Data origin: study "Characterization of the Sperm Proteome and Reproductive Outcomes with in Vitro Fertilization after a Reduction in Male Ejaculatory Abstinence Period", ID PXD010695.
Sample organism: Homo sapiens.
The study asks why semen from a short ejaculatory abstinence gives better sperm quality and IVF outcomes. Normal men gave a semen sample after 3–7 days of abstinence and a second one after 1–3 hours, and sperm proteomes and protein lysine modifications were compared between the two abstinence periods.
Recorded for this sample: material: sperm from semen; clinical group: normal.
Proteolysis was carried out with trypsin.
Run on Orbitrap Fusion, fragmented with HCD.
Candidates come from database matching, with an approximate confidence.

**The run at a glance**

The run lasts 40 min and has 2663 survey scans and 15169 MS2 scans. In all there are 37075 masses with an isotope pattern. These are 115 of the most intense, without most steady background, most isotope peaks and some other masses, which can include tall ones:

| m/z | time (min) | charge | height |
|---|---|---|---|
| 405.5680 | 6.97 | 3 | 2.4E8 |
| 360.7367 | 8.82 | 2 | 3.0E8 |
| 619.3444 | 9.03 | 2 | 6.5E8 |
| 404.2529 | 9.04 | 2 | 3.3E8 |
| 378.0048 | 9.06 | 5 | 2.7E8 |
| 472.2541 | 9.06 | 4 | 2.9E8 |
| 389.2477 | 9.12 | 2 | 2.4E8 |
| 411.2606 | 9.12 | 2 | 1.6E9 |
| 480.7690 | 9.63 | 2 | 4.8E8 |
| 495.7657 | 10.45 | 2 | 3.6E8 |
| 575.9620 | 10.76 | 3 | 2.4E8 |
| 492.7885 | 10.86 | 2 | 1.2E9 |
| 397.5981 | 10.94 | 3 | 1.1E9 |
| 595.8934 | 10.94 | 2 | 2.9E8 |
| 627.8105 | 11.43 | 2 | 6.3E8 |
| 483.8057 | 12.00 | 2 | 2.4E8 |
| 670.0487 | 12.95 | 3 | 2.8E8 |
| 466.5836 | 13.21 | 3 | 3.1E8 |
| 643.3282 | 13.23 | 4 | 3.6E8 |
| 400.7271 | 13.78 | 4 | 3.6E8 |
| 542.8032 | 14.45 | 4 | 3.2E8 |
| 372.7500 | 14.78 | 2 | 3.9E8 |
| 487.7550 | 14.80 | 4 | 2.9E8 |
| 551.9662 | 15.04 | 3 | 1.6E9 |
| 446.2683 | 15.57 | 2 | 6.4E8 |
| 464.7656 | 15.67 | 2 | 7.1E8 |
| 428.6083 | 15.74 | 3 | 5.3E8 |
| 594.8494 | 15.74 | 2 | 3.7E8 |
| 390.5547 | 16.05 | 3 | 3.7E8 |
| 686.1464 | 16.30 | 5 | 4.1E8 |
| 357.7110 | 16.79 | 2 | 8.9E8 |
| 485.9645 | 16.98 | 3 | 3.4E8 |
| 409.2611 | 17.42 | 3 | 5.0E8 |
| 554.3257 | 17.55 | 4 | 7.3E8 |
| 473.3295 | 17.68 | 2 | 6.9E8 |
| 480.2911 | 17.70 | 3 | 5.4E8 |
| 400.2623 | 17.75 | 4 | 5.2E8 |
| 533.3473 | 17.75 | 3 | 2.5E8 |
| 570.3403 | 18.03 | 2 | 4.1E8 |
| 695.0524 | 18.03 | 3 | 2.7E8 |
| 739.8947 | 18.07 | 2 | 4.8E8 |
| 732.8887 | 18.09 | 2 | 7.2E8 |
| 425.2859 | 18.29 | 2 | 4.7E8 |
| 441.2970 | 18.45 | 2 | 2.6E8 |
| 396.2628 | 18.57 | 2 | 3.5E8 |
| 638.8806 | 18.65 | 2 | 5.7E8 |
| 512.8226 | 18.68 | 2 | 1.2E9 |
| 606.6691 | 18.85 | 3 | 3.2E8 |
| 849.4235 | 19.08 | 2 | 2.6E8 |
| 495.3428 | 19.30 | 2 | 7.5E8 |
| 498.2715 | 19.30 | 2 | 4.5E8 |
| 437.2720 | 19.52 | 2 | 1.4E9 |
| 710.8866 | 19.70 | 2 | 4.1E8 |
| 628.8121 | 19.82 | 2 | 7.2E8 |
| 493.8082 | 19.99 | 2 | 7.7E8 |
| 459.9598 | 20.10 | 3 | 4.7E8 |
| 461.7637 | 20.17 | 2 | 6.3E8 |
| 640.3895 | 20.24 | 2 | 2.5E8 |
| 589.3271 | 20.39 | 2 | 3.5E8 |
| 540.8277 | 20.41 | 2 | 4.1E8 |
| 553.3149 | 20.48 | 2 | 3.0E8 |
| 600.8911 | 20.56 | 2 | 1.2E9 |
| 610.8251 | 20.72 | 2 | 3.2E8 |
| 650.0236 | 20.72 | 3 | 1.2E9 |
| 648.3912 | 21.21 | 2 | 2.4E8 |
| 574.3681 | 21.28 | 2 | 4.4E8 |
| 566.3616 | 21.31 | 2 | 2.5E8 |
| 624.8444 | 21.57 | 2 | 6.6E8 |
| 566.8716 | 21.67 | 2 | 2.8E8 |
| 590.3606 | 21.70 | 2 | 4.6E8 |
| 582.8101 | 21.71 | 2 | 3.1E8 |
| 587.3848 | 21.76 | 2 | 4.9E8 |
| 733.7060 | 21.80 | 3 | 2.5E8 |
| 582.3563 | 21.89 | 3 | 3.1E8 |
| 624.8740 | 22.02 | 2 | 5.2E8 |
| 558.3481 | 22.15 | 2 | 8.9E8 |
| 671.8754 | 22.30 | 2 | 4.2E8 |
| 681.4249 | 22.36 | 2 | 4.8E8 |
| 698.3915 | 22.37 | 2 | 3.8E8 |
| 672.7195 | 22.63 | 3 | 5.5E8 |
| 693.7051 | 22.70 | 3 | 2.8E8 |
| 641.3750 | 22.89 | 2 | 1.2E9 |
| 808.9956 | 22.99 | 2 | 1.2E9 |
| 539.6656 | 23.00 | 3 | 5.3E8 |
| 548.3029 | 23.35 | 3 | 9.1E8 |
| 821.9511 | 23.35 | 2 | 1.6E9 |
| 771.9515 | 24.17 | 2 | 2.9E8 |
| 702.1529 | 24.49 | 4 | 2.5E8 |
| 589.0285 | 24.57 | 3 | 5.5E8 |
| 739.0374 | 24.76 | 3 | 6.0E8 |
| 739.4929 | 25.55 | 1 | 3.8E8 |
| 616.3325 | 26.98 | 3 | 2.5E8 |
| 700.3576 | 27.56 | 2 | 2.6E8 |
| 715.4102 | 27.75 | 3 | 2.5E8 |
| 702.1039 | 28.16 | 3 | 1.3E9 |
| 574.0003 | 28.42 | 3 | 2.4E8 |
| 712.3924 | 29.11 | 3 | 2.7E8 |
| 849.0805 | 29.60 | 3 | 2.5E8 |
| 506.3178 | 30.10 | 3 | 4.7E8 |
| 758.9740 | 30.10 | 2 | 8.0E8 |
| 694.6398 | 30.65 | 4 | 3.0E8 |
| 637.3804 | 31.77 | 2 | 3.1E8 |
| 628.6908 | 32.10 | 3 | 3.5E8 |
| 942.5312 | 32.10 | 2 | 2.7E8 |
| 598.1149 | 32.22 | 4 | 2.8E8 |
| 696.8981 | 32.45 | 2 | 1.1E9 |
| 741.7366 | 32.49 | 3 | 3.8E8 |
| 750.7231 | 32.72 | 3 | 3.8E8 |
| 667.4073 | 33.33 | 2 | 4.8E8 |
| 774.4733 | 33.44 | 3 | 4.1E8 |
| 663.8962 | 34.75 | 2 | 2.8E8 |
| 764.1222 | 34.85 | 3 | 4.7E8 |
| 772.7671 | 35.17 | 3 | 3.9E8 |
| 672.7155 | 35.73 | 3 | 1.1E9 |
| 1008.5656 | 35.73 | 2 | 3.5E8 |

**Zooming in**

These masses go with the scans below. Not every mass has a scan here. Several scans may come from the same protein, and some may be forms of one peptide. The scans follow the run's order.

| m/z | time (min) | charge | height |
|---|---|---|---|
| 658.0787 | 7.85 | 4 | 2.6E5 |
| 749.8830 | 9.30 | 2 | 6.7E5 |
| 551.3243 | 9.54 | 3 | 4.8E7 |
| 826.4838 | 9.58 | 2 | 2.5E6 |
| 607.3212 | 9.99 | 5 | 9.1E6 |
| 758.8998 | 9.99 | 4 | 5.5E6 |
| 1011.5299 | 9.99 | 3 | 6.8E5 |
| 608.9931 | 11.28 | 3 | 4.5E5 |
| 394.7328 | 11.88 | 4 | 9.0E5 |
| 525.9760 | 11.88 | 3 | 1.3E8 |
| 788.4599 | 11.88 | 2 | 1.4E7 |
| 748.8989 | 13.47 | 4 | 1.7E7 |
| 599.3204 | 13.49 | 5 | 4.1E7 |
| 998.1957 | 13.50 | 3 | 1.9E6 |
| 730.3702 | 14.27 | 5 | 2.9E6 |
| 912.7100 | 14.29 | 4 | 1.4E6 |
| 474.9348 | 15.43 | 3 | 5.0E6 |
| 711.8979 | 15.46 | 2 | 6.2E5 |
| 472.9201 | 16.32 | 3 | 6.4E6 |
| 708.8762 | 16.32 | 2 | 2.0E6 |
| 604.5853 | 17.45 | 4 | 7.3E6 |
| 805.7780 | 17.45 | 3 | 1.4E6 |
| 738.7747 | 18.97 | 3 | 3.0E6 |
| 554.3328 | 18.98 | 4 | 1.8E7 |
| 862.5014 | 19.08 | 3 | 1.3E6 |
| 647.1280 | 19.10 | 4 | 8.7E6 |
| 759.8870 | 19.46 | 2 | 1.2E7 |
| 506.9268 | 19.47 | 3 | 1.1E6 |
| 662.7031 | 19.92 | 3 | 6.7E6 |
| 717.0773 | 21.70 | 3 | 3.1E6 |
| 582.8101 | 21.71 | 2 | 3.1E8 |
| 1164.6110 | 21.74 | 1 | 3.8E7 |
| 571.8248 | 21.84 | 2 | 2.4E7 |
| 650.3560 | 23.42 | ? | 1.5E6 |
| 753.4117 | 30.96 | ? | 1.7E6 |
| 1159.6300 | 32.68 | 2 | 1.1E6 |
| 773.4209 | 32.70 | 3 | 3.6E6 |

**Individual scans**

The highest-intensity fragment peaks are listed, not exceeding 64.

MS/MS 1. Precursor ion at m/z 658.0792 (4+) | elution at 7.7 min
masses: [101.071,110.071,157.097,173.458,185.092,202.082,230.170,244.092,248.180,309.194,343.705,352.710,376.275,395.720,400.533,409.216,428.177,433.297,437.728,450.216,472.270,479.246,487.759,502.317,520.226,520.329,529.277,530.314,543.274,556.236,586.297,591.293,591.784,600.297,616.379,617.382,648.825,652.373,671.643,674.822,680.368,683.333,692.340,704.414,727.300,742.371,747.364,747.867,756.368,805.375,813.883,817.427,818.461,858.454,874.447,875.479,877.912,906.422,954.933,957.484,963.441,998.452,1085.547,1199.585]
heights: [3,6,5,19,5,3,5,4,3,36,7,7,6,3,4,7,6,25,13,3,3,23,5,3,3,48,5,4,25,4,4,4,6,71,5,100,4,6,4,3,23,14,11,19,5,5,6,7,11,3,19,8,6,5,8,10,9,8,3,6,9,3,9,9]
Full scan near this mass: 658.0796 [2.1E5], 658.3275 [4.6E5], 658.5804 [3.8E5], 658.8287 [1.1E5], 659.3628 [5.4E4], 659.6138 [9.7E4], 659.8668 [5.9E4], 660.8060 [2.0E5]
Plausible peptides: {"(tmt)-GGQAHHGT(-h2o)QNPSQDQGNSPSGK(tmt)": "strong"}
Peak annotations:
immonium Q 101.07
immonium H 110.07
PS-CO internal 157.10
PS internal 185.09
NS internal 202.08
whole tag 230.17
QD internal 244.09
y4++ 309.19
y5-H2O++ 343.71
y5++ 352.71
y1 376.28
b10+++ 400.53
b6++ 409.22
PSQD internal 428.18
y2 433.30
b7++ 437.73
b3 472.27
b8++ 479.25
y3-H2O 502.32
y3 520.33
b9++ 543.27
PSQDQ internal 556.24
b10-H2O++ 591.29
b10-NH3++ 591.78
b10++ 600.30
y4 617.38
b11++ 648.83
a5 652.37
b18+++ 671.64
b5 680.37
b12-H2O++ 683.33
b12++ 692.34
y5 704.41
b13-H2O++ 747.36
b13-H2O++ isotope 747.87
b13++ 756.37
b14-NH3++ 805.38
b14++ 813.88
b6 817.43
y6 818.46
y7-NH3 858.45
b7 874.45
y7 875.48
b15++ 877.91
b16++ 906.42
b17-NH3++ 954.93
b8 957.48
b17++ 963.44
b18-NH3++ 998.45
b9 1085.55
b10 1199.59

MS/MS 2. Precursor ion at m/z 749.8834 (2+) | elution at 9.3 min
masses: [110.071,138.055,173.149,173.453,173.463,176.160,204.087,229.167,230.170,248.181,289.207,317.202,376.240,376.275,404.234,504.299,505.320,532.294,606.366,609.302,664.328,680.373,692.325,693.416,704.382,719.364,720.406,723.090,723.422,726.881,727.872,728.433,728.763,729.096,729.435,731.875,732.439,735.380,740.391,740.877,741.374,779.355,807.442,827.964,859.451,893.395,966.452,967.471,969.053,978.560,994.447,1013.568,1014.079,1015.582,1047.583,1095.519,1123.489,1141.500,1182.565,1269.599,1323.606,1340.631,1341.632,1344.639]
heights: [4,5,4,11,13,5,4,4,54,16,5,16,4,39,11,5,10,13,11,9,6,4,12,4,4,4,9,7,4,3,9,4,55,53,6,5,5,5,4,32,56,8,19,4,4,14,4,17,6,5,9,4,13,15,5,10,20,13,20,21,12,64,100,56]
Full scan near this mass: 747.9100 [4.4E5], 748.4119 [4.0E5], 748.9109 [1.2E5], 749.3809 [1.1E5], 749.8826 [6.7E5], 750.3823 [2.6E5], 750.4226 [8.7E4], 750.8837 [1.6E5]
Plausible peptides: {"(tmt)-SSQC(cam)SNTEK(tmt)": "very strong"}
Peak annotations:
whole tag 230.17
a1 289.21
b1 317.20
a2 376.24
y1 376.28
b2 404.23
a3 504.30
y2 505.32
b3 532.29
y3 606.37
a4 664.33
b4 692.33
y4 720.41
prec-H2O++ 740.88
prec-NH3++ 741.37
b5 779.36
y5 807.44
b6 893.40
a7 966.45
y6 967.47
b7 994.45
b8 1123.49
y8 1182.57

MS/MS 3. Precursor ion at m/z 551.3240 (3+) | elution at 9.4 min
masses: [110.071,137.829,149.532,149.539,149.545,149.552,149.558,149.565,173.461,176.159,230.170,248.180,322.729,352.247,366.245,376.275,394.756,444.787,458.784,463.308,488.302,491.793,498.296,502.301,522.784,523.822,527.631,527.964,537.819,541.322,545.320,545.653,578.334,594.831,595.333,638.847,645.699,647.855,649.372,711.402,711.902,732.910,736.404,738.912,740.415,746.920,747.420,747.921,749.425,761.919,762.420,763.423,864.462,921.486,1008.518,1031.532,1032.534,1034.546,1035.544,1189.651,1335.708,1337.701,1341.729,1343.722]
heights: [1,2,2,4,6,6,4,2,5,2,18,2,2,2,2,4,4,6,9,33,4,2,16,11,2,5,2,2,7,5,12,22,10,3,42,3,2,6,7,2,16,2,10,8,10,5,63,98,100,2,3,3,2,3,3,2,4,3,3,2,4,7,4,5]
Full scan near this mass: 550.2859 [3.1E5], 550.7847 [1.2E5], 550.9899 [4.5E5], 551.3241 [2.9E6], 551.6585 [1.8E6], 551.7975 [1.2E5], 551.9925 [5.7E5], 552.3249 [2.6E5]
Plausible peptides: {"(tmt)-GK(tmt)SGQSADSK(tmt)": "very strong"}
Peak annotations:
whole tag 230.17
b2++ 322.73
b3++ 366.25
y1 376.28
b4++ 394.76
b5++ 458.78
y2 463.31
b6++ 502.30
b7++ 537.82
prec-H2O+++ 545.32
prec-NH3+++ 545.65
y3 578.33
b8++ 595.33
b9++ 638.85
y4 649.37
y5 736.40
y6 864.46
y7 921.49
y8 1008.52
b8 1189.65

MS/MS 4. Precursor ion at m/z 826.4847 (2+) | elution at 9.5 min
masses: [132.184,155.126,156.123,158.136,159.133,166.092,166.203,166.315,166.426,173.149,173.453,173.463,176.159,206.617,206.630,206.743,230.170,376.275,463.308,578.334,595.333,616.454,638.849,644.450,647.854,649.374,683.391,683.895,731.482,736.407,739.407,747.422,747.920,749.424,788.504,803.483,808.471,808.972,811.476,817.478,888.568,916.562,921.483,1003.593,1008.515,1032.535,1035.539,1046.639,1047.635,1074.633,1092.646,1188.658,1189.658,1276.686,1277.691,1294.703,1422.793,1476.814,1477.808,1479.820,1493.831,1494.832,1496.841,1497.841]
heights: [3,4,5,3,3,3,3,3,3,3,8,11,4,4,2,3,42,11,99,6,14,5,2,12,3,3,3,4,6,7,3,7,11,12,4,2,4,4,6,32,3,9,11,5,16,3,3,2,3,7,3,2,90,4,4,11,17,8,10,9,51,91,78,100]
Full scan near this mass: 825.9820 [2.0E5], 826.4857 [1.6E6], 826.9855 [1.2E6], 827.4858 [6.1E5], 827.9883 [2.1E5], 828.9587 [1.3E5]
The same neutral mass as scan 3, in a different charge state and at about the same time. The peaks in common include that scan's b9++, y1, y2, y3, y4, y5, y7 and y8.
Plausible peptides: {"(tmt)-GK(tmt)SGQSADSK(tmt)": "very strong"}
Peak annotations:
whole tag 230.17
y1 376.28
y2 463.31
y3 578.33
b8++ 595.33
a2 616.45
b9++ 638.85
b2 644.45
y4 649.37
y9++ 683.39
b3 731.48
y5 736.41
b4 788.50
prec-H2O++ 817.48
a5 888.57
b5 916.56
y7 921.48
b6 1003.59
y8 1008.52
a7 1046.64
a7 isotope 1047.64
b7 1074.63
b8 1189.66
b9 1276.69
b9 isotope 1277.69

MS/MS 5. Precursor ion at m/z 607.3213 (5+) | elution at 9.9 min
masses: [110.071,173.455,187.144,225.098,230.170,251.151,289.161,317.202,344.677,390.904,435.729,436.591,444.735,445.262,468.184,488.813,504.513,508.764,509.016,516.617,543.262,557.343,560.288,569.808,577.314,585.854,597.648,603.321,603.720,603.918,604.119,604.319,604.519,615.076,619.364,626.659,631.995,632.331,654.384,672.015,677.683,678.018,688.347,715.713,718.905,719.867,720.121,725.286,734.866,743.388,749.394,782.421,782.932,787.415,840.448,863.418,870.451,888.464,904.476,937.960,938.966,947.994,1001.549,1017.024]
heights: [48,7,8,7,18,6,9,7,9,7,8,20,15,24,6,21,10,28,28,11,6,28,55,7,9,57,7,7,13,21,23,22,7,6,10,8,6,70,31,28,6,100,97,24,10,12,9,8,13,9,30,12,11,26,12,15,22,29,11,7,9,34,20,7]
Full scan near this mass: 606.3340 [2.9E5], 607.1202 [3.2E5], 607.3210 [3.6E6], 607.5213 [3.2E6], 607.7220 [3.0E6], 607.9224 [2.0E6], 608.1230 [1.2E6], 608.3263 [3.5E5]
Plausible peptides: {"(tmt)-SQN(deam)QVTIHSQDQEHGHK(tmt)ENK(tmt)": "very strong"}
Peak annotations:
immonium H 110.07
HS internal 225.10
whole tag 230.17
IH internal 251.15
b1 317.20
y6+++ 390.90
y7+++ 436.59
b2 445.26
HSQD internal 468.18
y4++ 488.81
b3-NH3 543.26
y5++ 557.34
b3 560.29
b8++ 569.81
y6++ 585.85
y11+++ 603.32
prec-H2O^5 603.72
prec-NH3^5 603.92
prec-NH3^5 isotope 604.12
b9-H2O++ 604.32
y3 619.36
y12+++ 632.33
y7++ 654.38
y13+++ 678.02
b4 688.35
y14+++ 715.71
y8++ 718.91
b11++ 734.87
y15+++ 749.39
y16+++ 782.42
y9++ 782.93
b5 787.42
y10++ 840.45
b13++ 863.42
b6-H2O 870.45
b6 888.46
y11++ 904.48
y12++ 947.99
b7 1001.55

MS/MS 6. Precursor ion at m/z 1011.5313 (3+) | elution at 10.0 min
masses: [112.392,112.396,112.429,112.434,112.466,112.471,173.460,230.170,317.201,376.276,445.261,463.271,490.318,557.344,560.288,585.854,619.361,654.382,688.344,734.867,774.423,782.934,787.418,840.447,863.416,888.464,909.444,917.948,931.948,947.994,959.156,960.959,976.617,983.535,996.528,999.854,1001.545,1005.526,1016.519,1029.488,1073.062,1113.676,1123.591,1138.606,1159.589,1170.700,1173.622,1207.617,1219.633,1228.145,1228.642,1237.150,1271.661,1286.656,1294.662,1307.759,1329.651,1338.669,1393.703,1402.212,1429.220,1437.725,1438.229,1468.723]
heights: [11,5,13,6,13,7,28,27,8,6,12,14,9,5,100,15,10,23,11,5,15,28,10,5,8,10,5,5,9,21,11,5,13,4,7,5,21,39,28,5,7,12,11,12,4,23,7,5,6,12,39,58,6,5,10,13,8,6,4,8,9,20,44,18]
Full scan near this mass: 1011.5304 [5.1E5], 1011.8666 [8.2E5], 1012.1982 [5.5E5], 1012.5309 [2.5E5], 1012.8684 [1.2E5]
The same neutral mass as scan 5, in a different charge state and at about the same time. Shared peaks include scan 5's b13++, y3, y5++, y6++, y7++, y9++, y10++ and y12++.
Plausible peptides: {"(tmt)-SQN(deam)QVTIHSQDQEHGHK(tmt)ENK(tmt)": "very strong"}
Peak annotations:
whole tag 230.17
b1 317.20
y1 376.28
b2 445.26
y2 490.32
y5++ 557.34
b3 560.29
y6++ 585.85
y3 619.36
y7++ 654.38
b4 688.34
b11++ 734.87
y9-NH3++ 774.42
y9++ 782.93
b5 787.42
y10++ 840.45
b13++ 863.42
b6 888.46
b14++ 931.95
y12++ 947.99
y4 976.62
b7-H2O 983.54
b7 1001.55
prec-H2O+++ 1005.53
y13++ 1016.52
y14++ 1073.06
y5 1113.68
y15++ 1123.59
b8 1138.61
y6 1170.70
b17++ 1207.62
y17-H2O++ 1228.15
y17-NH3++ 1228.64
y17++ 1237.15
y18++ 1294.66
y7 1307.76
b11 1468.72

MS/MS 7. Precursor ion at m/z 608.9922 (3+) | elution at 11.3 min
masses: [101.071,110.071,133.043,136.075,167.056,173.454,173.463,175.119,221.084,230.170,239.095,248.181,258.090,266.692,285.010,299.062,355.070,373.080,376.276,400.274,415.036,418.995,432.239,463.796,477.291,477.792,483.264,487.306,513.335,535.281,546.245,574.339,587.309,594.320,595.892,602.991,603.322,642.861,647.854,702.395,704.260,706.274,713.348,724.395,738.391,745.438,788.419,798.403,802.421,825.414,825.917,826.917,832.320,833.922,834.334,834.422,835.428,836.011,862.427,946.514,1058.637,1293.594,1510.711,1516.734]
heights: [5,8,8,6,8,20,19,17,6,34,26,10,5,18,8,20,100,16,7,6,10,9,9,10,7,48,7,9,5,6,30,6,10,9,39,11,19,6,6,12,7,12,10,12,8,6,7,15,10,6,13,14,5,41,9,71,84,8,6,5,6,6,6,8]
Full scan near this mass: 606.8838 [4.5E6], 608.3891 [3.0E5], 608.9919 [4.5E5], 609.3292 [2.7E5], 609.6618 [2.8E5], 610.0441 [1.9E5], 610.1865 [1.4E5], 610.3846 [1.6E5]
Plausible peptides: {"(tmt)-GLSSQC(cam)SNTEK(tmt)R": "strong"}
Peak annotations:
immonium Q 101.07
immonium C(cam) 133.04
y1 175.12
whole tag 230.17
y2++ 266.69
b2 400.27
b3 487.31
b4 574.34
prec-H2O+++ 602.99
prec-NH3+++ 603.32
b5 702.40
y10++ 713.35
y4-NH3 745.44
b6 862.43
y6-NH3 946.51
b10 1293.59

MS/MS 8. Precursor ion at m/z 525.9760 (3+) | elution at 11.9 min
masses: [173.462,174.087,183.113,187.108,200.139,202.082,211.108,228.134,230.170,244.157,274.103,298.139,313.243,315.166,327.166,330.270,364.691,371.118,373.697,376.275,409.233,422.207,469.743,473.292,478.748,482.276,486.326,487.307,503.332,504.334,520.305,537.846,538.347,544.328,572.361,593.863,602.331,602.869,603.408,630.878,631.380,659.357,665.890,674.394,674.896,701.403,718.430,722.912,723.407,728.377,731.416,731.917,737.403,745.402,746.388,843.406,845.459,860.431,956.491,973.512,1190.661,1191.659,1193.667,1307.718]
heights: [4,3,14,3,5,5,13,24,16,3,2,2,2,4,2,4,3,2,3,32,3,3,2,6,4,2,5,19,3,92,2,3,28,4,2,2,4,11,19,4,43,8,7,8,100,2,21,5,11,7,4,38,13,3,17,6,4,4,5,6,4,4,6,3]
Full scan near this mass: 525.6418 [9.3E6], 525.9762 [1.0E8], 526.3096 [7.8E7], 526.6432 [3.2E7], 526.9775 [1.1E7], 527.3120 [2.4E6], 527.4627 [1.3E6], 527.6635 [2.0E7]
Plausible peptides: {"LNSGEK(tmt)DVQK(tmt)": "very strong"}
Peak annotations:
NS-CO internal 174.09
a2 200.14
NS internal 202.08
b2-NH3 211.11
b2 228.13
whole tag 230.17
y2-NH3++ 244.16
SGE internal 274.10
b3-NH3 298.14
b3 315.17
y1 376.28
K(tmt)D internal 473.29
b7-NH3++ 478.75
y2-H2O 486.33
y2-NH3 487.31
y2 504.33
prec-NH3+++ 520.31
y5++ 538.35
GEK(tmt) internal 544.33
K(tmt)DV internal 572.36
y6-H2O++ 593.86
EK(tmt)D internal 602.33
y6++ 602.87
y3 603.41
y7++ 631.38
GEK(tmt)D internal 659.36
y8-H2O++ 665.89
y8++ 674.90
y4-NH3 701.40
y4 718.43
y9-H2O++ 722.91
y9-NH3++ 723.41
y9++ 731.92
b7-NH3 956.49
b7 973.51

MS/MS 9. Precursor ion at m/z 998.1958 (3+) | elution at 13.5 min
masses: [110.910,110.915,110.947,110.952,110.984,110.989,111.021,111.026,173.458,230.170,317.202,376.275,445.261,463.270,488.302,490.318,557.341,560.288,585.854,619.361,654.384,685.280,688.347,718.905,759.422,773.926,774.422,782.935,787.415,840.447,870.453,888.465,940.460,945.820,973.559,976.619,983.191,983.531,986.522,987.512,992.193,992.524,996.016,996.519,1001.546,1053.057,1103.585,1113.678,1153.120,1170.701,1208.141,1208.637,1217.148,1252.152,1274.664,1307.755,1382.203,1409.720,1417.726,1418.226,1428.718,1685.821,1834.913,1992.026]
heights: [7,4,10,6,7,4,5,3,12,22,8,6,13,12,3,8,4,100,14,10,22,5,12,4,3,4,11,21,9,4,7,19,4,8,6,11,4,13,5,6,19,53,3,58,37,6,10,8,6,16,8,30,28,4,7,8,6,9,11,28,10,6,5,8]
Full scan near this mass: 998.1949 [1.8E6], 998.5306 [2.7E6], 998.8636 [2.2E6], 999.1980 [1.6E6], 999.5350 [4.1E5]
Plausible peptides: {"(tmt)-SQN(deam)QVTIPSQDQEHGHK(tmt)ENK(tmt)": "very strong"}
Peak annotations:
whole tag 230.17
b1 317.20
y1 376.28
b2 445.26
y2 490.32
y5++ 557.34
b3 560.29
y6++ 585.85
y3 619.36
y7++ 654.38
PSQDQE internal 685.28
b4 688.35
y8++ 718.91
a5 759.42
y9-H2O++ 773.93
y9-NH3++ 774.42
y9++ 782.94
b5 787.42
y10++ 840.45
b6-H2O 870.45
b6 888.47
b15++ 940.46
y4 976.62
b7-H2O 983.53
y13-H2O++ 987.51
prec-H2O+++ 992.19
prec-NH3+++ 992.52
y13++ 996.52
b7 1001.55
y14++ 1053.06
y15++ 1103.59
y5 1113.68
y16++ 1153.12
y6 1170.70
y17-H2O++ 1208.14
y17-NH3++ 1208.64
y17++ 1217.15
y18++ 1274.66
y7 1307.76
b11 1428.72
b13 1685.82
y13 1992.03

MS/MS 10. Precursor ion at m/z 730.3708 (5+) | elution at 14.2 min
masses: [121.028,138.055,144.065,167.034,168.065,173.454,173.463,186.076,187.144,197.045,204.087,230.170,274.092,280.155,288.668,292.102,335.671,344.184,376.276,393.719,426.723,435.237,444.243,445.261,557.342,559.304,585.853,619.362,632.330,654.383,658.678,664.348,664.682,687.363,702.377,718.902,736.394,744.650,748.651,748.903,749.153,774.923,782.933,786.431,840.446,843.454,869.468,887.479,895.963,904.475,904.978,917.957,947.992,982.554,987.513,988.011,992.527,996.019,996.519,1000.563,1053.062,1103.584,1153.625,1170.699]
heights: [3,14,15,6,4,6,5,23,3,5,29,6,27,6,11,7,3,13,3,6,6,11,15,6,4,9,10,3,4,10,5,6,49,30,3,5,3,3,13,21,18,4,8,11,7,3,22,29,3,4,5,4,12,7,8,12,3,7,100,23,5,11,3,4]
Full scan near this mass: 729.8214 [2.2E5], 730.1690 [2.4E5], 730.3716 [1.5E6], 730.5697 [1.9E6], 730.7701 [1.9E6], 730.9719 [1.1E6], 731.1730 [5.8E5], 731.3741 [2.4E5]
Plausible peptides: {"(tmt)-SQNQVTIPSQDQEHGHK(tmt)ENK(tmt) and O-linked sugar of composition HexNAc1Hex1NeuAc1 (+656.228 Da), position not fixed by the fragments": "strong"}
Peak annotations:
HexNAc fragment oxonium 138.06
HexNAc fragment oxonium 144.07
HexNAc-2H2O oxonium 168.07
HexNAc-H2O oxonium 186.08
HexNAc oxonium 204.09
whole tag 230.17
NeuAc-H2O oxonium 274.09
NeuAc oxonium 292.10
y1 376.28
b2 445.26
y5++ 557.34
b3 559.30
y6++ 585.85
y3 619.36
y12+++ 632.33
y7++ 654.38
y13+++ 664.68
b4 687.36
y14+++ 702.38
y8++ 718.90
Y0++++ 748.65
Y0++++ isotope 748.90
Y0++++ 2nd isotope 749.15
y9++ 782.93
b5 786.43
y10++ 840.45
b6-H2O 869.47
b6 887.48
y11-NH3++ 895.96
y11++ 904.48
y11++ isotope 904.98
y12++ 947.99
b7-H2O 982.55
y13-H2O++ 987.51
y13-NH3++ 988.01
y13++ 996.52
b7 1000.56
y14++ 1053.06
y15++ 1103.58
y6 1170.70

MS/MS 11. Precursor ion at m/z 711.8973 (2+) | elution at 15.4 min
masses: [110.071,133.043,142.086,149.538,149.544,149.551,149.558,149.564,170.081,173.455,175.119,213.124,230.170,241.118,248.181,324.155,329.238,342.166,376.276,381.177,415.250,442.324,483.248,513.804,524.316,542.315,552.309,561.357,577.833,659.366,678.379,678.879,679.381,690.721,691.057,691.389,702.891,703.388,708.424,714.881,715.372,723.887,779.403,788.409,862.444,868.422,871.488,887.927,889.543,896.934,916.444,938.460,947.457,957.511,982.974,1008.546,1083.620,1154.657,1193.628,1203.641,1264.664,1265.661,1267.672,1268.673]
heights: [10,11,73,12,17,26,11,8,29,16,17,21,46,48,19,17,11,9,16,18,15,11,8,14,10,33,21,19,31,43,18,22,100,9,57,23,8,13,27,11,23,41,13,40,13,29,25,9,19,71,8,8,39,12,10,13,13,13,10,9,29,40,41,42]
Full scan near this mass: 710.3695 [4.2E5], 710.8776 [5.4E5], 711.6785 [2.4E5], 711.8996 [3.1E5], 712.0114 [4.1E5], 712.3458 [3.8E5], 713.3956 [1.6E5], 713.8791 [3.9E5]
Plausible peptides: {"(tmt)-GQHYFGQK(tmt)": "very strong"}
Peak annotations:
immonium H 110.07
whole tag 230.17
y1 376.28
b2 415.25
a3 524.32
b3 552.31
y3 561.36
prec-H2O++ 702.89
prec-NH3++ 703.39
y4 708.42
b4 715.37
b5 862.44
y5 871.49
y6 1008.55

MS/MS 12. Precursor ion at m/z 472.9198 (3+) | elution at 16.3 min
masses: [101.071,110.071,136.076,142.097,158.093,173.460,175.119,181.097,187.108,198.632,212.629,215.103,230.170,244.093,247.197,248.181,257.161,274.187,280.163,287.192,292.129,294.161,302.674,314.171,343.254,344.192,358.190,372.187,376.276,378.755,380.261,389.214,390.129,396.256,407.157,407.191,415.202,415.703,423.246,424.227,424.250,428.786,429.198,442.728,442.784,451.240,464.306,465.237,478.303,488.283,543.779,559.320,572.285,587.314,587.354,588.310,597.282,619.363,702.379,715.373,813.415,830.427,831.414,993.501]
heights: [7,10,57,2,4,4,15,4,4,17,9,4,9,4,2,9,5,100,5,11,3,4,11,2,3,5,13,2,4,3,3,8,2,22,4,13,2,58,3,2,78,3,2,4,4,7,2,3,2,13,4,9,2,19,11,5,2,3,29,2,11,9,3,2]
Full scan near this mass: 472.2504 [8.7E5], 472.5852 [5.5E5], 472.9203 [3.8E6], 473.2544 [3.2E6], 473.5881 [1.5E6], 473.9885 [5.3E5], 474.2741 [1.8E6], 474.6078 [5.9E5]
Plausible peptides: {"(tmt)-GHYQN(deam)VVDVR": "very strong"}
Peak annotations:
immonium Q 101.07
immonium H 110.07
immonium Y 136.08
y1-NH3 158.09
y1 175.12
N(deam)V-CO internal 187.11
b2++ 212.63
N(deam)V internal 215.10
whole tag 230.17
QN(deam) internal 244.09
y2-NH3 257.16
y2 274.19
b1 287.19
YQ internal 292.13
b3++ 294.16
N(deam)VV internal 314.17
b4++ 358.19
y3-NH3 372.19
y3 389.21
a2 396.26
YQN(deam) internal 407.16
b5-NH3++ 407.19
b5++ 415.70
b2 424.25
N(deam)VVD internal 429.20
b6++ 465.24
y4 488.28
a3 559.32
b8++ 572.29
b3 587.31
y5 587.35
y6 702.38
b4 715.37
y7-NH3 813.42
y8 993.50

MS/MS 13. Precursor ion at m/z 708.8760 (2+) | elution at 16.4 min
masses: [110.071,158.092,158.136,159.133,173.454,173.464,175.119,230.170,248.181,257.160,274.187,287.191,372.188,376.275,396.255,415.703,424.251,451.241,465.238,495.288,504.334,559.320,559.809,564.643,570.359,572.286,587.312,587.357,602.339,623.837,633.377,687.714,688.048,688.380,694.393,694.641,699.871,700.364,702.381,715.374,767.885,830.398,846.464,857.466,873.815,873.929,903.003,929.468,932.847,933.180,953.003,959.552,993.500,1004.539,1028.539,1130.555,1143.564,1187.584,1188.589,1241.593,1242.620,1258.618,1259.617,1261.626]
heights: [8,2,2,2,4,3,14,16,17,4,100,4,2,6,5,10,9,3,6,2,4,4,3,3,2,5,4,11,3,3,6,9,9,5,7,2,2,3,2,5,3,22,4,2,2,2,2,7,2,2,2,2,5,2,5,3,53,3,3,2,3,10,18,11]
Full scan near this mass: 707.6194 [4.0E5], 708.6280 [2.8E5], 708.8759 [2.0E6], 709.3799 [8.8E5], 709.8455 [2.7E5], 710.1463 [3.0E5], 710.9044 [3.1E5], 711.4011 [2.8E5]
The same neutral mass as scan 12, at another charge and at about the same time. Recurring here: that scan's b5++, b6++, b8++, y1, y2, y5, y6 and y8.
Plausible peptides: {"(tmt)-GHYQN(deam)VVDVR": "very strong"}
Peak annotations:
immonium H 110.07
y1-NH3 158.09
y1 175.12
whole tag 230.17
y2-NH3 257.16
y2 274.19
b1 287.19
y3-NH3 372.19
a2 396.26
b5++ 415.70
b2 424.25
b6++ 465.24
a3 559.32
b8++ 572.29
b3 587.31
y5 587.36
prec-H2O++ 699.87
prec-NH3++ 700.36
y6 702.38
b4 715.37
b5 830.40
b6 929.47
y8 993.50
b7 1028.54
y9 1130.56
b8 1143.56
b9 1242.62

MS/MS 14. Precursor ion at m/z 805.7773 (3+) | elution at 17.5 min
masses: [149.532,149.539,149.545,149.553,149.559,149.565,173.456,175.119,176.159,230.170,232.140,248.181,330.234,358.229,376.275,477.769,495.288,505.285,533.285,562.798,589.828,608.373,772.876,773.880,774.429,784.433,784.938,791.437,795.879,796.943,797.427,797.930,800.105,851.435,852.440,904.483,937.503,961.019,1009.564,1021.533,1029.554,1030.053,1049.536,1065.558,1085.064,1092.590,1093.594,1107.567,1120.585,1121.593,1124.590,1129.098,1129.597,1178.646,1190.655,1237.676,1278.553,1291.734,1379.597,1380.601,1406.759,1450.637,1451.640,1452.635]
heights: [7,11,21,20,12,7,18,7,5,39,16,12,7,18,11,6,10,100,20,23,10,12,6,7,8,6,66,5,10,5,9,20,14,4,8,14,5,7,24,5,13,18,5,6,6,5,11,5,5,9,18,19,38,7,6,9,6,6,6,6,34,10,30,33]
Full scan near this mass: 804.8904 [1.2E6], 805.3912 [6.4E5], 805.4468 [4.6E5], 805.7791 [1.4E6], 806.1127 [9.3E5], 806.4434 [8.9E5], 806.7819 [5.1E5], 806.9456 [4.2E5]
Plausible peptides: {"(tmt)-QHLGGSQQLLN(deam)YK(tmt)QEGR": "very strong"}
Peak annotations:
y1 175.12
whole tag 230.17
y2 232.14
a1 330.23
b1 358.23
b2 495.29
y6++ 505.29
b8++ 533.29
y7++ 562.80
b9++ 589.83
b3 608.37
b6-H2O 791.44
prec-NH3+++ 800.11
y14++ 904.48
b7 937.50
y15++ 961.02
y6 1009.56
y16++ 1029.55
y16++ isotope 1030.05
b8 1065.56
b15++ 1092.59
y7-NH3 1107.57
y7 1124.59
b9 1178.65
y8 1237.68
b10 1291.73
b11 1406.76

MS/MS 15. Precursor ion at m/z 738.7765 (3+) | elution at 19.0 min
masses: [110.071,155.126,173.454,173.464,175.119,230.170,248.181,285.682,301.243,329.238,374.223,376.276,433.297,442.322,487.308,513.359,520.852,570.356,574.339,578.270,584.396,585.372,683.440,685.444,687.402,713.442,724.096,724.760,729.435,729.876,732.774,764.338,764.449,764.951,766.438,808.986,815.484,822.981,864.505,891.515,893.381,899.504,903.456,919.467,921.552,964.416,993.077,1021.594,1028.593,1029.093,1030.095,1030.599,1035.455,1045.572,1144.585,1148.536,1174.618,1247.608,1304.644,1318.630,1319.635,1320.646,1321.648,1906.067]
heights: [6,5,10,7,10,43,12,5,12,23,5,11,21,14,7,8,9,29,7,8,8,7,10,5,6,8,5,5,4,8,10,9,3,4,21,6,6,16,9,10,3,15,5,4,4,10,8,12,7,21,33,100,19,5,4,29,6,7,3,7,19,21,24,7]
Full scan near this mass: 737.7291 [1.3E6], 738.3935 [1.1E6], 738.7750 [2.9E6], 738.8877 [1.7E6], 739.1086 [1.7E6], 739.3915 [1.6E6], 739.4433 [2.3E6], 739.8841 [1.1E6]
Plausible peptides: {"(tmt)-GSISIQTEEK(tmt)IHGK(tmt)": "very strong"}
Peak annotations:
immonium H 110.07
whole tag 230.17
y3++ 285.68
b2 374.22
y1 376.28
y2 433.30
b3 487.31
y5++ 520.85
y3 570.36
b4 574.34
y6++ 585.37
y4 683.44
EEK(tmt)I internal 729.44
prec-H2O+++ 732.77
y9++ 764.45
y9++ isotope 764.95
b10++ 766.44
b6 815.48
b11++ 822.98
y11++ 864.51
b12++ 891.52
b7-NH3 899.50
b8 1045.57
b9 1174.62

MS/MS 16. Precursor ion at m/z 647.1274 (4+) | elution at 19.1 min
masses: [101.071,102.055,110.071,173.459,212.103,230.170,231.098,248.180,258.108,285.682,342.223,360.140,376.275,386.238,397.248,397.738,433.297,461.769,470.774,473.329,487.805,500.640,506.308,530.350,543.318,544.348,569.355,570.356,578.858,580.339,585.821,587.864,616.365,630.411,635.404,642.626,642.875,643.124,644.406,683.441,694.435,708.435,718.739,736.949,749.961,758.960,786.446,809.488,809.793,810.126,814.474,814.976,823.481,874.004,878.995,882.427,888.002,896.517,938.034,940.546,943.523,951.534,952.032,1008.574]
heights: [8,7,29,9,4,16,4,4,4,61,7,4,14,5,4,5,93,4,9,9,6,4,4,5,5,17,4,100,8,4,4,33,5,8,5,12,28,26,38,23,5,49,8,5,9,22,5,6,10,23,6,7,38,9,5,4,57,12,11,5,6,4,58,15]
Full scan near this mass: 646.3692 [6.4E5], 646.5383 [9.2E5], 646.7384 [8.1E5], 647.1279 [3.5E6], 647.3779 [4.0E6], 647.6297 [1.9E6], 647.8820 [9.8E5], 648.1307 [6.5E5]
Plausible peptides: {"(tmt)-GVSK(tmt)GSISIQTEEQIHGK(tmt)": "very strong"}
Peak annotations:
immonium Q 101.07
immonium E 102.06
immonium H 110.07
whole tag 230.17
TE internal 231.10
EQ internal 258.11
y3++ 285.68
y4++ 342.22
TEE internal 360.14
y1 376.28
y5-NH3++ 397.74
y2 433.30
y6-H2O++ 461.77
y6++ 470.77
b6++ 487.81
b7++ 544.35
y3 570.36
b8-H2O++ 578.86
y8++ 585.82
b8++ 587.86
b9-H2O++ 635.40
prec-H2O++++ 642.63
prec-NH3++++ 642.88
prec-NH3++++ isotope 643.12
b9++ 644.41
y4 683.44
b10++ 708.44
b11-H2O++ 749.96
b11++ 758.96
b12-H2O++ 814.47
b12-H2O++ isotope 814.98
b12++ 823.48
b13-H2O++ 879.00
b13++ 888.00
y6 940.55
b14-NH3++ 943.52
b14++ 952.03
b15++ 1008.57

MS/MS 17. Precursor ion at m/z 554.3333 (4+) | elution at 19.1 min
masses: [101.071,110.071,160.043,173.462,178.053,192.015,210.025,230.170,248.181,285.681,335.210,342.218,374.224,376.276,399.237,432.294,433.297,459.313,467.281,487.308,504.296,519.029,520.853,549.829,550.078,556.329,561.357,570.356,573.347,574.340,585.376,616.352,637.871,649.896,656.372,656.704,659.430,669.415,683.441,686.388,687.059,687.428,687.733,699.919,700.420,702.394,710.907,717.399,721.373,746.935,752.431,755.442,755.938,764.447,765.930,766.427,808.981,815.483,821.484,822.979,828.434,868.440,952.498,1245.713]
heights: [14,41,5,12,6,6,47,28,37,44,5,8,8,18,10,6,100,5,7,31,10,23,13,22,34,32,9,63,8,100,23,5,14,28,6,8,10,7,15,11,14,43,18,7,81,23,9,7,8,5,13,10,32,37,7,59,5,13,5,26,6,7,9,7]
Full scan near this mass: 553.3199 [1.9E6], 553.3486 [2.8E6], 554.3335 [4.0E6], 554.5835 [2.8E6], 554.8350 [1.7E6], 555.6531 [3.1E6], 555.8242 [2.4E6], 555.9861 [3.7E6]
Same neutral mass as scan 15, at another charge and at about the same time. Recurring here: that scan's y1, y2, y3, y3++, y4, y5++, y6++ and y9++.
Plausible peptides: {"(tmt)-GSISIQTEEK(tmt)IHGK(tmt)": "very strong"}
Peak annotations:
immonium Q 101.07
immonium H 110.07
whole tag 230.17
y3++ 285.68
b2 374.22
y1 376.28
y2 433.30
a3 459.31
y8+++ 467.28
b3 487.31
y5++ 520.85
prec-H2O++++ 549.83
prec-NH3++++ 550.08
b4-H2O 556.33
y3 570.36
b4 574.34
y6++ 585.38
EEK(tmt) internal 616.35
y7++ 649.90
a5 659.43
b5-H2O 669.42
y4 683.44
b5 687.43
y8++ 700.42
TEEK(tmt) internal 717.40
y9-H2O++ 755.44
y9-NH3++ 755.94
y9++ 764.45
b6 815.48
b11++ 822.98

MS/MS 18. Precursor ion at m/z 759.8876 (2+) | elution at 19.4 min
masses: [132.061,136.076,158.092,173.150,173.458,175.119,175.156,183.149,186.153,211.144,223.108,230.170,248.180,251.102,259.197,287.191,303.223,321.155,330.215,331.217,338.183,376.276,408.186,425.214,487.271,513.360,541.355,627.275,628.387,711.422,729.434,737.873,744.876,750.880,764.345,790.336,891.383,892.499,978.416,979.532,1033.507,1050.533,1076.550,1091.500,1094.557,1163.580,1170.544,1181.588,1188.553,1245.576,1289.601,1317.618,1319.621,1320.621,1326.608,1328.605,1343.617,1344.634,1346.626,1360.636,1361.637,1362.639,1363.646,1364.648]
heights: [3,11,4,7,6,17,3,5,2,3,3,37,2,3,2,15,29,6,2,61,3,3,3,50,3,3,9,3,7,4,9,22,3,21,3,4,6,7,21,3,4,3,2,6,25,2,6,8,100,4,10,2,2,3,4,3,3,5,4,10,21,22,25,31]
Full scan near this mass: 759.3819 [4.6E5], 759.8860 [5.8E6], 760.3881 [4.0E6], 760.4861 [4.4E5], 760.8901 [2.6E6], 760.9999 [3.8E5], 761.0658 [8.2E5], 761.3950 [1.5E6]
Plausible peptides: {"(tmt)-TPISTYSDSYR": "very strong"}
Peak annotations:
immonium Y 136.08
y1-NH3 158.09
y1 175.12
PI-CO internal 183.15
PI internal 211.14
YS-CO internal 223.11
whole tag 230.17
YS internal 251.10
a1 303.22
y2-NH3 321.16
b1 331.22
y2 338.18
y3-NH3 408.19
y3 425.21
a3 513.36
b3 541.36
y5 627.28
b4 628.39
b5-H2O 711.42
b5 729.43
prec-H2O++ 750.88
y6 790.34
y7 891.38
b6 892.50
y8 978.42
b7 979.53
b8-H2O 1076.55
y9 1091.50
b8 1094.56
b9-H2O 1163.58
y10-H2O 1170.54
b9 1181.59
y10 1188.55

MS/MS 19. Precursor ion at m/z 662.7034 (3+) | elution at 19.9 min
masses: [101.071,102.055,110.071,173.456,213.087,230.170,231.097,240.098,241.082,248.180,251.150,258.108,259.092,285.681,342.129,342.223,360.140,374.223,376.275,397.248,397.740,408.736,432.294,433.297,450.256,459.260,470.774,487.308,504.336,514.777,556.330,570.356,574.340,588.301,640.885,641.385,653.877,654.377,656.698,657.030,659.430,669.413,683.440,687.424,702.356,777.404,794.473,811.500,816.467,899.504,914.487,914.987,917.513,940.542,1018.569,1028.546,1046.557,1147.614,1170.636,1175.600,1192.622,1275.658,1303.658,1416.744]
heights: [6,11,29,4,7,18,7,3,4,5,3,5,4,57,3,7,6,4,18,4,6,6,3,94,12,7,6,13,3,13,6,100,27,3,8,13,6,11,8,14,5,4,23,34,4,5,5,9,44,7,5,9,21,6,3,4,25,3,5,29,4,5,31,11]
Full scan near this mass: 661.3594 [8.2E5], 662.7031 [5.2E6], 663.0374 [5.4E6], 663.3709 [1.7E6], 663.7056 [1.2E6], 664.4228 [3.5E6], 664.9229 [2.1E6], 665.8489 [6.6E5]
Relative to scan 16, this peptide measures about 599.39 Da lighter. Recurring here: scan 16's y1, y2, y3, y3++, y4, y4++, y6 and y6++.
Plausible peptides: {"(tmt)-GSISIQ(deam)TEEQIHGK(tmt)": "very strong"}
Peak annotations:
immonium Q 101.07
immonium E 102.06
immonium H 110.07
Q(deam)T-H2O internal 213.09
whole tag 230.17
Q(deam)T internal 231.10
EQ-H2O internal 240.10
EE-H2O internal 241.08
IH internal 251.15
EQ internal 258.11
EE internal 259.09
y3++ 285.68
Q(deam)TE-H2O internal 342.13
y4++ 342.22
Q(deam)TE internal 360.14
b2 374.22
y1 376.28
y5-NH3++ 397.74
y2 433.30
y6++ 470.77
b3 487.31
b4-H2O 556.33
y3 570.36
b4 574.34
prec-H2O+++ 656.70
prec-NH3+++ 657.03
a5 659.43
b5-H2O 669.41
y4 683.44
b5 687.42
b12++ 777.40
y5-NH3 794.47
y5 811.50
b6 816.47
b7-H2O 899.50
b7 917.51
y6 940.54
b8-H2O 1028.55
b8 1046.56
y8 1170.64
b9 1175.60
a10 1275.66
b10 1303.66
b11 1416.74

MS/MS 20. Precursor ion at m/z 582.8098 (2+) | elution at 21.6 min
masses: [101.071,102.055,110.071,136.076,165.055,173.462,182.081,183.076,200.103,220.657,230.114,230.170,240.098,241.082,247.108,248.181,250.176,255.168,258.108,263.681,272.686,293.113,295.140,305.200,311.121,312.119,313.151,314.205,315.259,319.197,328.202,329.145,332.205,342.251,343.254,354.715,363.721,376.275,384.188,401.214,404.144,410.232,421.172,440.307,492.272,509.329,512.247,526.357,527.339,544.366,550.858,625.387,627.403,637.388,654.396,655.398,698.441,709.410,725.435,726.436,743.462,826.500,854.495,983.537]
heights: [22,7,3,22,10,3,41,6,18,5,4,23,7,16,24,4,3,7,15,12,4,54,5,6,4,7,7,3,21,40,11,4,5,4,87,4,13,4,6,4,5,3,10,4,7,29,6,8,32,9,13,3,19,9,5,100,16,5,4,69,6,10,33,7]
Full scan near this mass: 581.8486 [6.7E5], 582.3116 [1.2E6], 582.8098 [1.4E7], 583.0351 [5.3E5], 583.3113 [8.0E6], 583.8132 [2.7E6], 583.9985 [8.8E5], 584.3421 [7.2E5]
Plausible peptides: {"(tmt)-IPSQAQEY": "very strong"}
Peak annotations:
immonium Q 101.07
immonium E 102.06
immonium Y 136.08
y1 182.08
QA internal 200.10
QE-CO internal 230.11
whole tag 230.17
QE-H2O internal 240.10
QE internal 258.11
y2-H2O 293.11
PSQ-H2O internal 295.14
y2 311.12
PSQ internal 313.15
a1 315.26
AQE internal 329.15
b1 343.25
PSQA internal 384.19
y3-H2O 421.17
b2 440.31
b3-H2O 509.33
PSQAQ internal 512.25
b3 527.34
a4 627.40
b4-H2O 637.39
b4 655.40
a5 698.44
b5-NH3 709.41
b5 726.44
a6 826.50
b6 854.50
b7 983.54

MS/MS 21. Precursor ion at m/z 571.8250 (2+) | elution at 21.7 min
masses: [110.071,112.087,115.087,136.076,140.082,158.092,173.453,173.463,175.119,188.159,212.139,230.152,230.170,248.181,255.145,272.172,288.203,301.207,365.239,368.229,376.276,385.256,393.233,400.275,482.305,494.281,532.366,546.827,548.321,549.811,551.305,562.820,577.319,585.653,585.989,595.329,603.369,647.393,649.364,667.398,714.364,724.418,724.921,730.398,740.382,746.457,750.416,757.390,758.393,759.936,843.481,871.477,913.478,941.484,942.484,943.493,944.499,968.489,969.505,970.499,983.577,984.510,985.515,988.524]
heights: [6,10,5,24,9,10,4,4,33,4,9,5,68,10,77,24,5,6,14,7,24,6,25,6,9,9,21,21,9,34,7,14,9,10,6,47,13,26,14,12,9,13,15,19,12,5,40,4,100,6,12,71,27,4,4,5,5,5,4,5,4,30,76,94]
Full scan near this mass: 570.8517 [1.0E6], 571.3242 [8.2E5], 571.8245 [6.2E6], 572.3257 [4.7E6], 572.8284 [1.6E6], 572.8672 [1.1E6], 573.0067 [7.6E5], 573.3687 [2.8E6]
Plausible peptides: {"(tmt)-YTTYLPR": "very strong"}
Peak annotations:
immonium R-NH3 112.09
immonium Y 136.08
y1-NH3 158.09
y1 175.12
whole tag 230.17
y2-NH3 255.15
y2 272.17
a1 365.24
y3-NH3 368.23
y3 385.26
b1 393.23
b2 494.28
y4 548.32
prec-H2O++ 562.82
b3-H2O 577.32
b3 595.33
y5 649.36
a4 730.40
b4-H2O 740.38
y6 750.42
b4 758.39
a5 843.48
b5 871.48

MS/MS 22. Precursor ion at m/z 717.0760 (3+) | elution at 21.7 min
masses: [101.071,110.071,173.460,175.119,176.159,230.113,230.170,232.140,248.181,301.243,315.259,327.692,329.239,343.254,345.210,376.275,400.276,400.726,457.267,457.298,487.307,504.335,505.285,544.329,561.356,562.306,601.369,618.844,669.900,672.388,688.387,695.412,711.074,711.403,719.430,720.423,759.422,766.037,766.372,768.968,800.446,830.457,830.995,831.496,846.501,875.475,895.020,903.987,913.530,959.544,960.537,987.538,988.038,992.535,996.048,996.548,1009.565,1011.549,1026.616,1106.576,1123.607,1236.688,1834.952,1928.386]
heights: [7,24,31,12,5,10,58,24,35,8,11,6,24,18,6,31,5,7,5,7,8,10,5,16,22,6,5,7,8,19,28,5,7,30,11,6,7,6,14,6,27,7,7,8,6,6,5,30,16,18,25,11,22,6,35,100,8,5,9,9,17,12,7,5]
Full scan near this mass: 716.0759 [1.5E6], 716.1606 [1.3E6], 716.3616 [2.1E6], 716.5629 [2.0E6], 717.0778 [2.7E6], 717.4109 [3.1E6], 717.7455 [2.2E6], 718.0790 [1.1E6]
Compared with scan 14, the neutral mass is about 266.10 Da lighter. Recurring here: scan 14's y1, y2, y6 and y6++. Shifted by that mass, divided by the ion's charge: scan 14's b15++ to 959.54 (b13++ here).
Plausible peptides: {"(tmt)-LGGSQQLLNYK(tmt)QEGR": "very strong"}
Peak annotations:
immonium Q 101.07
y1 175.12
whole tag 230.17
y2 232.14
a1 315.26
b1 343.25
b2 400.28
b3 457.30
y6++ 505.29
b4 544.33
y7++ 562.31
y8++ 618.84
b5 672.39
prec-H2O+++ 711.07
prec-NH3+++ 711.40
b6 800.45
b11++ 831.00
b11++ isotope 831.50
y5 846.50
y13++ 875.48
b12++ 895.02
y14++ 903.99
b7 913.53
b13++ 959.54
y6-NH3 992.54
y6 1009.57
b8 1026.62
y7-NH3 1106.58
y7 1123.61
y8 1236.69

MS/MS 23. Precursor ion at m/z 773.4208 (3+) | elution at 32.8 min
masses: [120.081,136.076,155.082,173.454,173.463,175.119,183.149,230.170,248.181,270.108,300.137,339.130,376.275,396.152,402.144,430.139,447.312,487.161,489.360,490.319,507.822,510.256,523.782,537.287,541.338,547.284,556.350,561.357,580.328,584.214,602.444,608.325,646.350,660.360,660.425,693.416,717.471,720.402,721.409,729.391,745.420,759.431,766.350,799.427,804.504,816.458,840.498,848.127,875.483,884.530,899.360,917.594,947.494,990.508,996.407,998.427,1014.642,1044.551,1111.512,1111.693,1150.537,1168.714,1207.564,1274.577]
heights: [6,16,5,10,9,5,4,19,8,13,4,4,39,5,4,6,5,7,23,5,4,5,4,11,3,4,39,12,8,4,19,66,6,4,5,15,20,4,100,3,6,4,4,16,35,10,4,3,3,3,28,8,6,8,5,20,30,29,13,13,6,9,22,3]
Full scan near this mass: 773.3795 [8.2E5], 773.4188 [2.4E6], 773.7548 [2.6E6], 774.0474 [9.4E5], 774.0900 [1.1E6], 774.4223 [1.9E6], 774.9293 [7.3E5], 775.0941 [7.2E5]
Plausible peptides: {"(tmt)-GSYAIPGDC(cam)GPPLSDLLK(tmt)": "very strong"}
Peak annotations:
immonium Y 136.08
PG internal 155.08
whole tag 230.17
PGD internal 270.11
y1 376.28
PGDC(cam) internal 430.14
PGDC(cam)G internal 487.16
y2 489.36
y7++ 507.82
PPLSD internal 510.26
b3 537.29
y8++ 556.35
a4 580.33
PGDC(cam)GP internal 584.21
y3 602.44
b4 608.33
a5 693.42
y4 717.47
b5 721.41
y13++ 799.43
y5 804.50
b7 875.48
y6 917.59
b8 990.51
y7 1014.64
y8 1111.69
b9 1150.54
y9 1168.71
b10 1207.56

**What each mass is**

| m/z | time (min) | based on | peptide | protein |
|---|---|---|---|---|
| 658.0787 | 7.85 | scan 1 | (tmt)-GGQAHHGT(-h2o)QNPSQDQGNSPSGK(tmt) | SEMG2 |
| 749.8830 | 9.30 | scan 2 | (tmt)-SSQC(cam)SNTEK(tmt) | SEMG2 |
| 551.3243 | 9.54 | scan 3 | (tmt)-GK(tmt)SGQSADSK(tmt) | SEMG2 |
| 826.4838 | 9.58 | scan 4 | (tmt)-GK(tmt)SGQSADSK(tmt) | SEMG2 |
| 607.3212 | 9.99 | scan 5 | (tmt)-SQN(deam)QVTIHSQDQEHGHK(tmt)ENK(tmt) | SEMG2 |
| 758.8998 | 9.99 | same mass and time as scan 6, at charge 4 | (tmt)-SQN(deam)QVTIHSQDQEHGHK(tmt)ENK(tmt) | SEMG2 |
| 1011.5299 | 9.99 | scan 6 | (tmt)-SQN(deam)QVTIHSQDQEHGHK(tmt)ENK(tmt) | SEMG2 |
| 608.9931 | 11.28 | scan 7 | (tmt)-GLSSQC(cam)SNTEK(tmt)R | SEMG2 |
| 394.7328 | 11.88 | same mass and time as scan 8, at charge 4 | LNSGEK(tmt)DVQK(tmt) | SEMG2 |
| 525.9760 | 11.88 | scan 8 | LNSGEK(tmt)DVQK(tmt) | SEMG2 |
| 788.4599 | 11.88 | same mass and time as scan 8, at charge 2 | LNSGEK(tmt)DVQK(tmt) | SEMG2 |
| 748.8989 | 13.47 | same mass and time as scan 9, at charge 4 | (tmt)-SQN(deam)QVTIPSQDQEHGHK(tmt)ENK(tmt) | SEMG2 |
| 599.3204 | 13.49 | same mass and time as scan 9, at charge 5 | (tmt)-SQN(deam)QVTIPSQDQEHGHK(tmt)ENK(tmt) | SEMG2 |
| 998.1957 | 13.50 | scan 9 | (tmt)-SQN(deam)QVTIPSQDQEHGHK(tmt)ENK(tmt) | SEMG2 |
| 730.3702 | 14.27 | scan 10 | (tmt)-SQNQVTIPSQDQEHGHK(tmt)ENK(tmt) and O-linked sugar of composition HexNAc1Hex1NeuAc1 (+656.228 Da), position not fixed by the fragments | SEMG2 |
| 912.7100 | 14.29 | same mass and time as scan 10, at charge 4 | (tmt)-SQNQVTIPSQDQEHGHK(tmt)ENK(tmt) + O-linked sugar of composition HexNAc1Hex1NeuAc1 (+656.228 Da) (site open) | SEMG2 |
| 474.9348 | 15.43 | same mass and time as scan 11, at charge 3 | (tmt)-GQHYFGQK(tmt) | SEMG2 |
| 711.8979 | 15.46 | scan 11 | (tmt)-GQHYFGQK(tmt) | SEMG2 |
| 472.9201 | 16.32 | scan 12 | (tmt)-GHYQN(deam)VVDVR | SEMG2 |
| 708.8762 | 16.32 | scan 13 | (tmt)-GHYQN(deam)VVDVR | SEMG2 |
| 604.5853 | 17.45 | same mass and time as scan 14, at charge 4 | (tmt)-QHLGGSQQLLN(deam)YK(tmt)QEGR | SEMG2 |
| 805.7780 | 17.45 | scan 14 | (tmt)-QHLGGSQQLLN(deam)YK(tmt)QEGR | SEMG2 |
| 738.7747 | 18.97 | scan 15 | (tmt)-GSISIQTEEK(tmt)IHGK(tmt) | SEMG2 |
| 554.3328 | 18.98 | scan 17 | (tmt)-GSISIQTEEK(tmt)IHGK(tmt) | SEMG2 |
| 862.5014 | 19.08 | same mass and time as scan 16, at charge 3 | (tmt)-GVSK(tmt)GSISIQTEEQIHGK(tmt) | SEMG2 |
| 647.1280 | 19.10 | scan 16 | (tmt)-GVSK(tmt)GSISIQTEEQIHGK(tmt) | SEMG2 |
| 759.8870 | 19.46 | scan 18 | (tmt)-TPISTYSDSYR | SPMIP6 |
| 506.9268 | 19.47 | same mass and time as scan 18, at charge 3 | (tmt)-TPISTYSDSYR | SPMIP6 |
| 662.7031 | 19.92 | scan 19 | (tmt)-GSISIQ(deam)TEEQIHGK(tmt) | SEMG2 |
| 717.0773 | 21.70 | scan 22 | (tmt)-LGGSQQLLNYK(tmt)QEGR | SEMG2 |
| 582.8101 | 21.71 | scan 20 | (tmt)-IPSQAQEY | SEMG2 |
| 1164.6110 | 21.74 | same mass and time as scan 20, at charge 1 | (tmt)-IPSQAQEY | SEMG2 |
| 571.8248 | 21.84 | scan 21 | (tmt)-YTTYLPR | SPMIP6 |
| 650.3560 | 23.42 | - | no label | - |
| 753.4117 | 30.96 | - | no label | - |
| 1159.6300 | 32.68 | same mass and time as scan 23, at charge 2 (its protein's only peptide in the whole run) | (tmt)-GSYAIPGDC(cam)GPPLSDLLK(tmt) | STK11 (rests on one peptide) |
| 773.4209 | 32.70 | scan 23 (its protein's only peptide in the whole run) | (tmt)-GSYAIPGDC(cam)GPPLSDLLK(tmt) | STK11 (rests on one peptide) |

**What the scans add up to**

- Scans 1, 2, 3, 4, 5, 6, 7, 8, 9, 10, 11, 12, 13, 14, 15, 16, 17, 19, 20 and 22: 15 peptides of Semenogelin-2 (SEMG2, Q02383). These scans cover residues 45-52, 98-114, 132-165, 218-227, 312-345, 368-385, 392-399, 418-427, 446-465 and 525-534 of its 582 residues.
- Scans 18 and 21: 2 peptides of Sperm microtubule inner protein 6 (SPMIP6, Q8NCR6). These scans cover residues 10-20 and 123-129 of its 262 residues.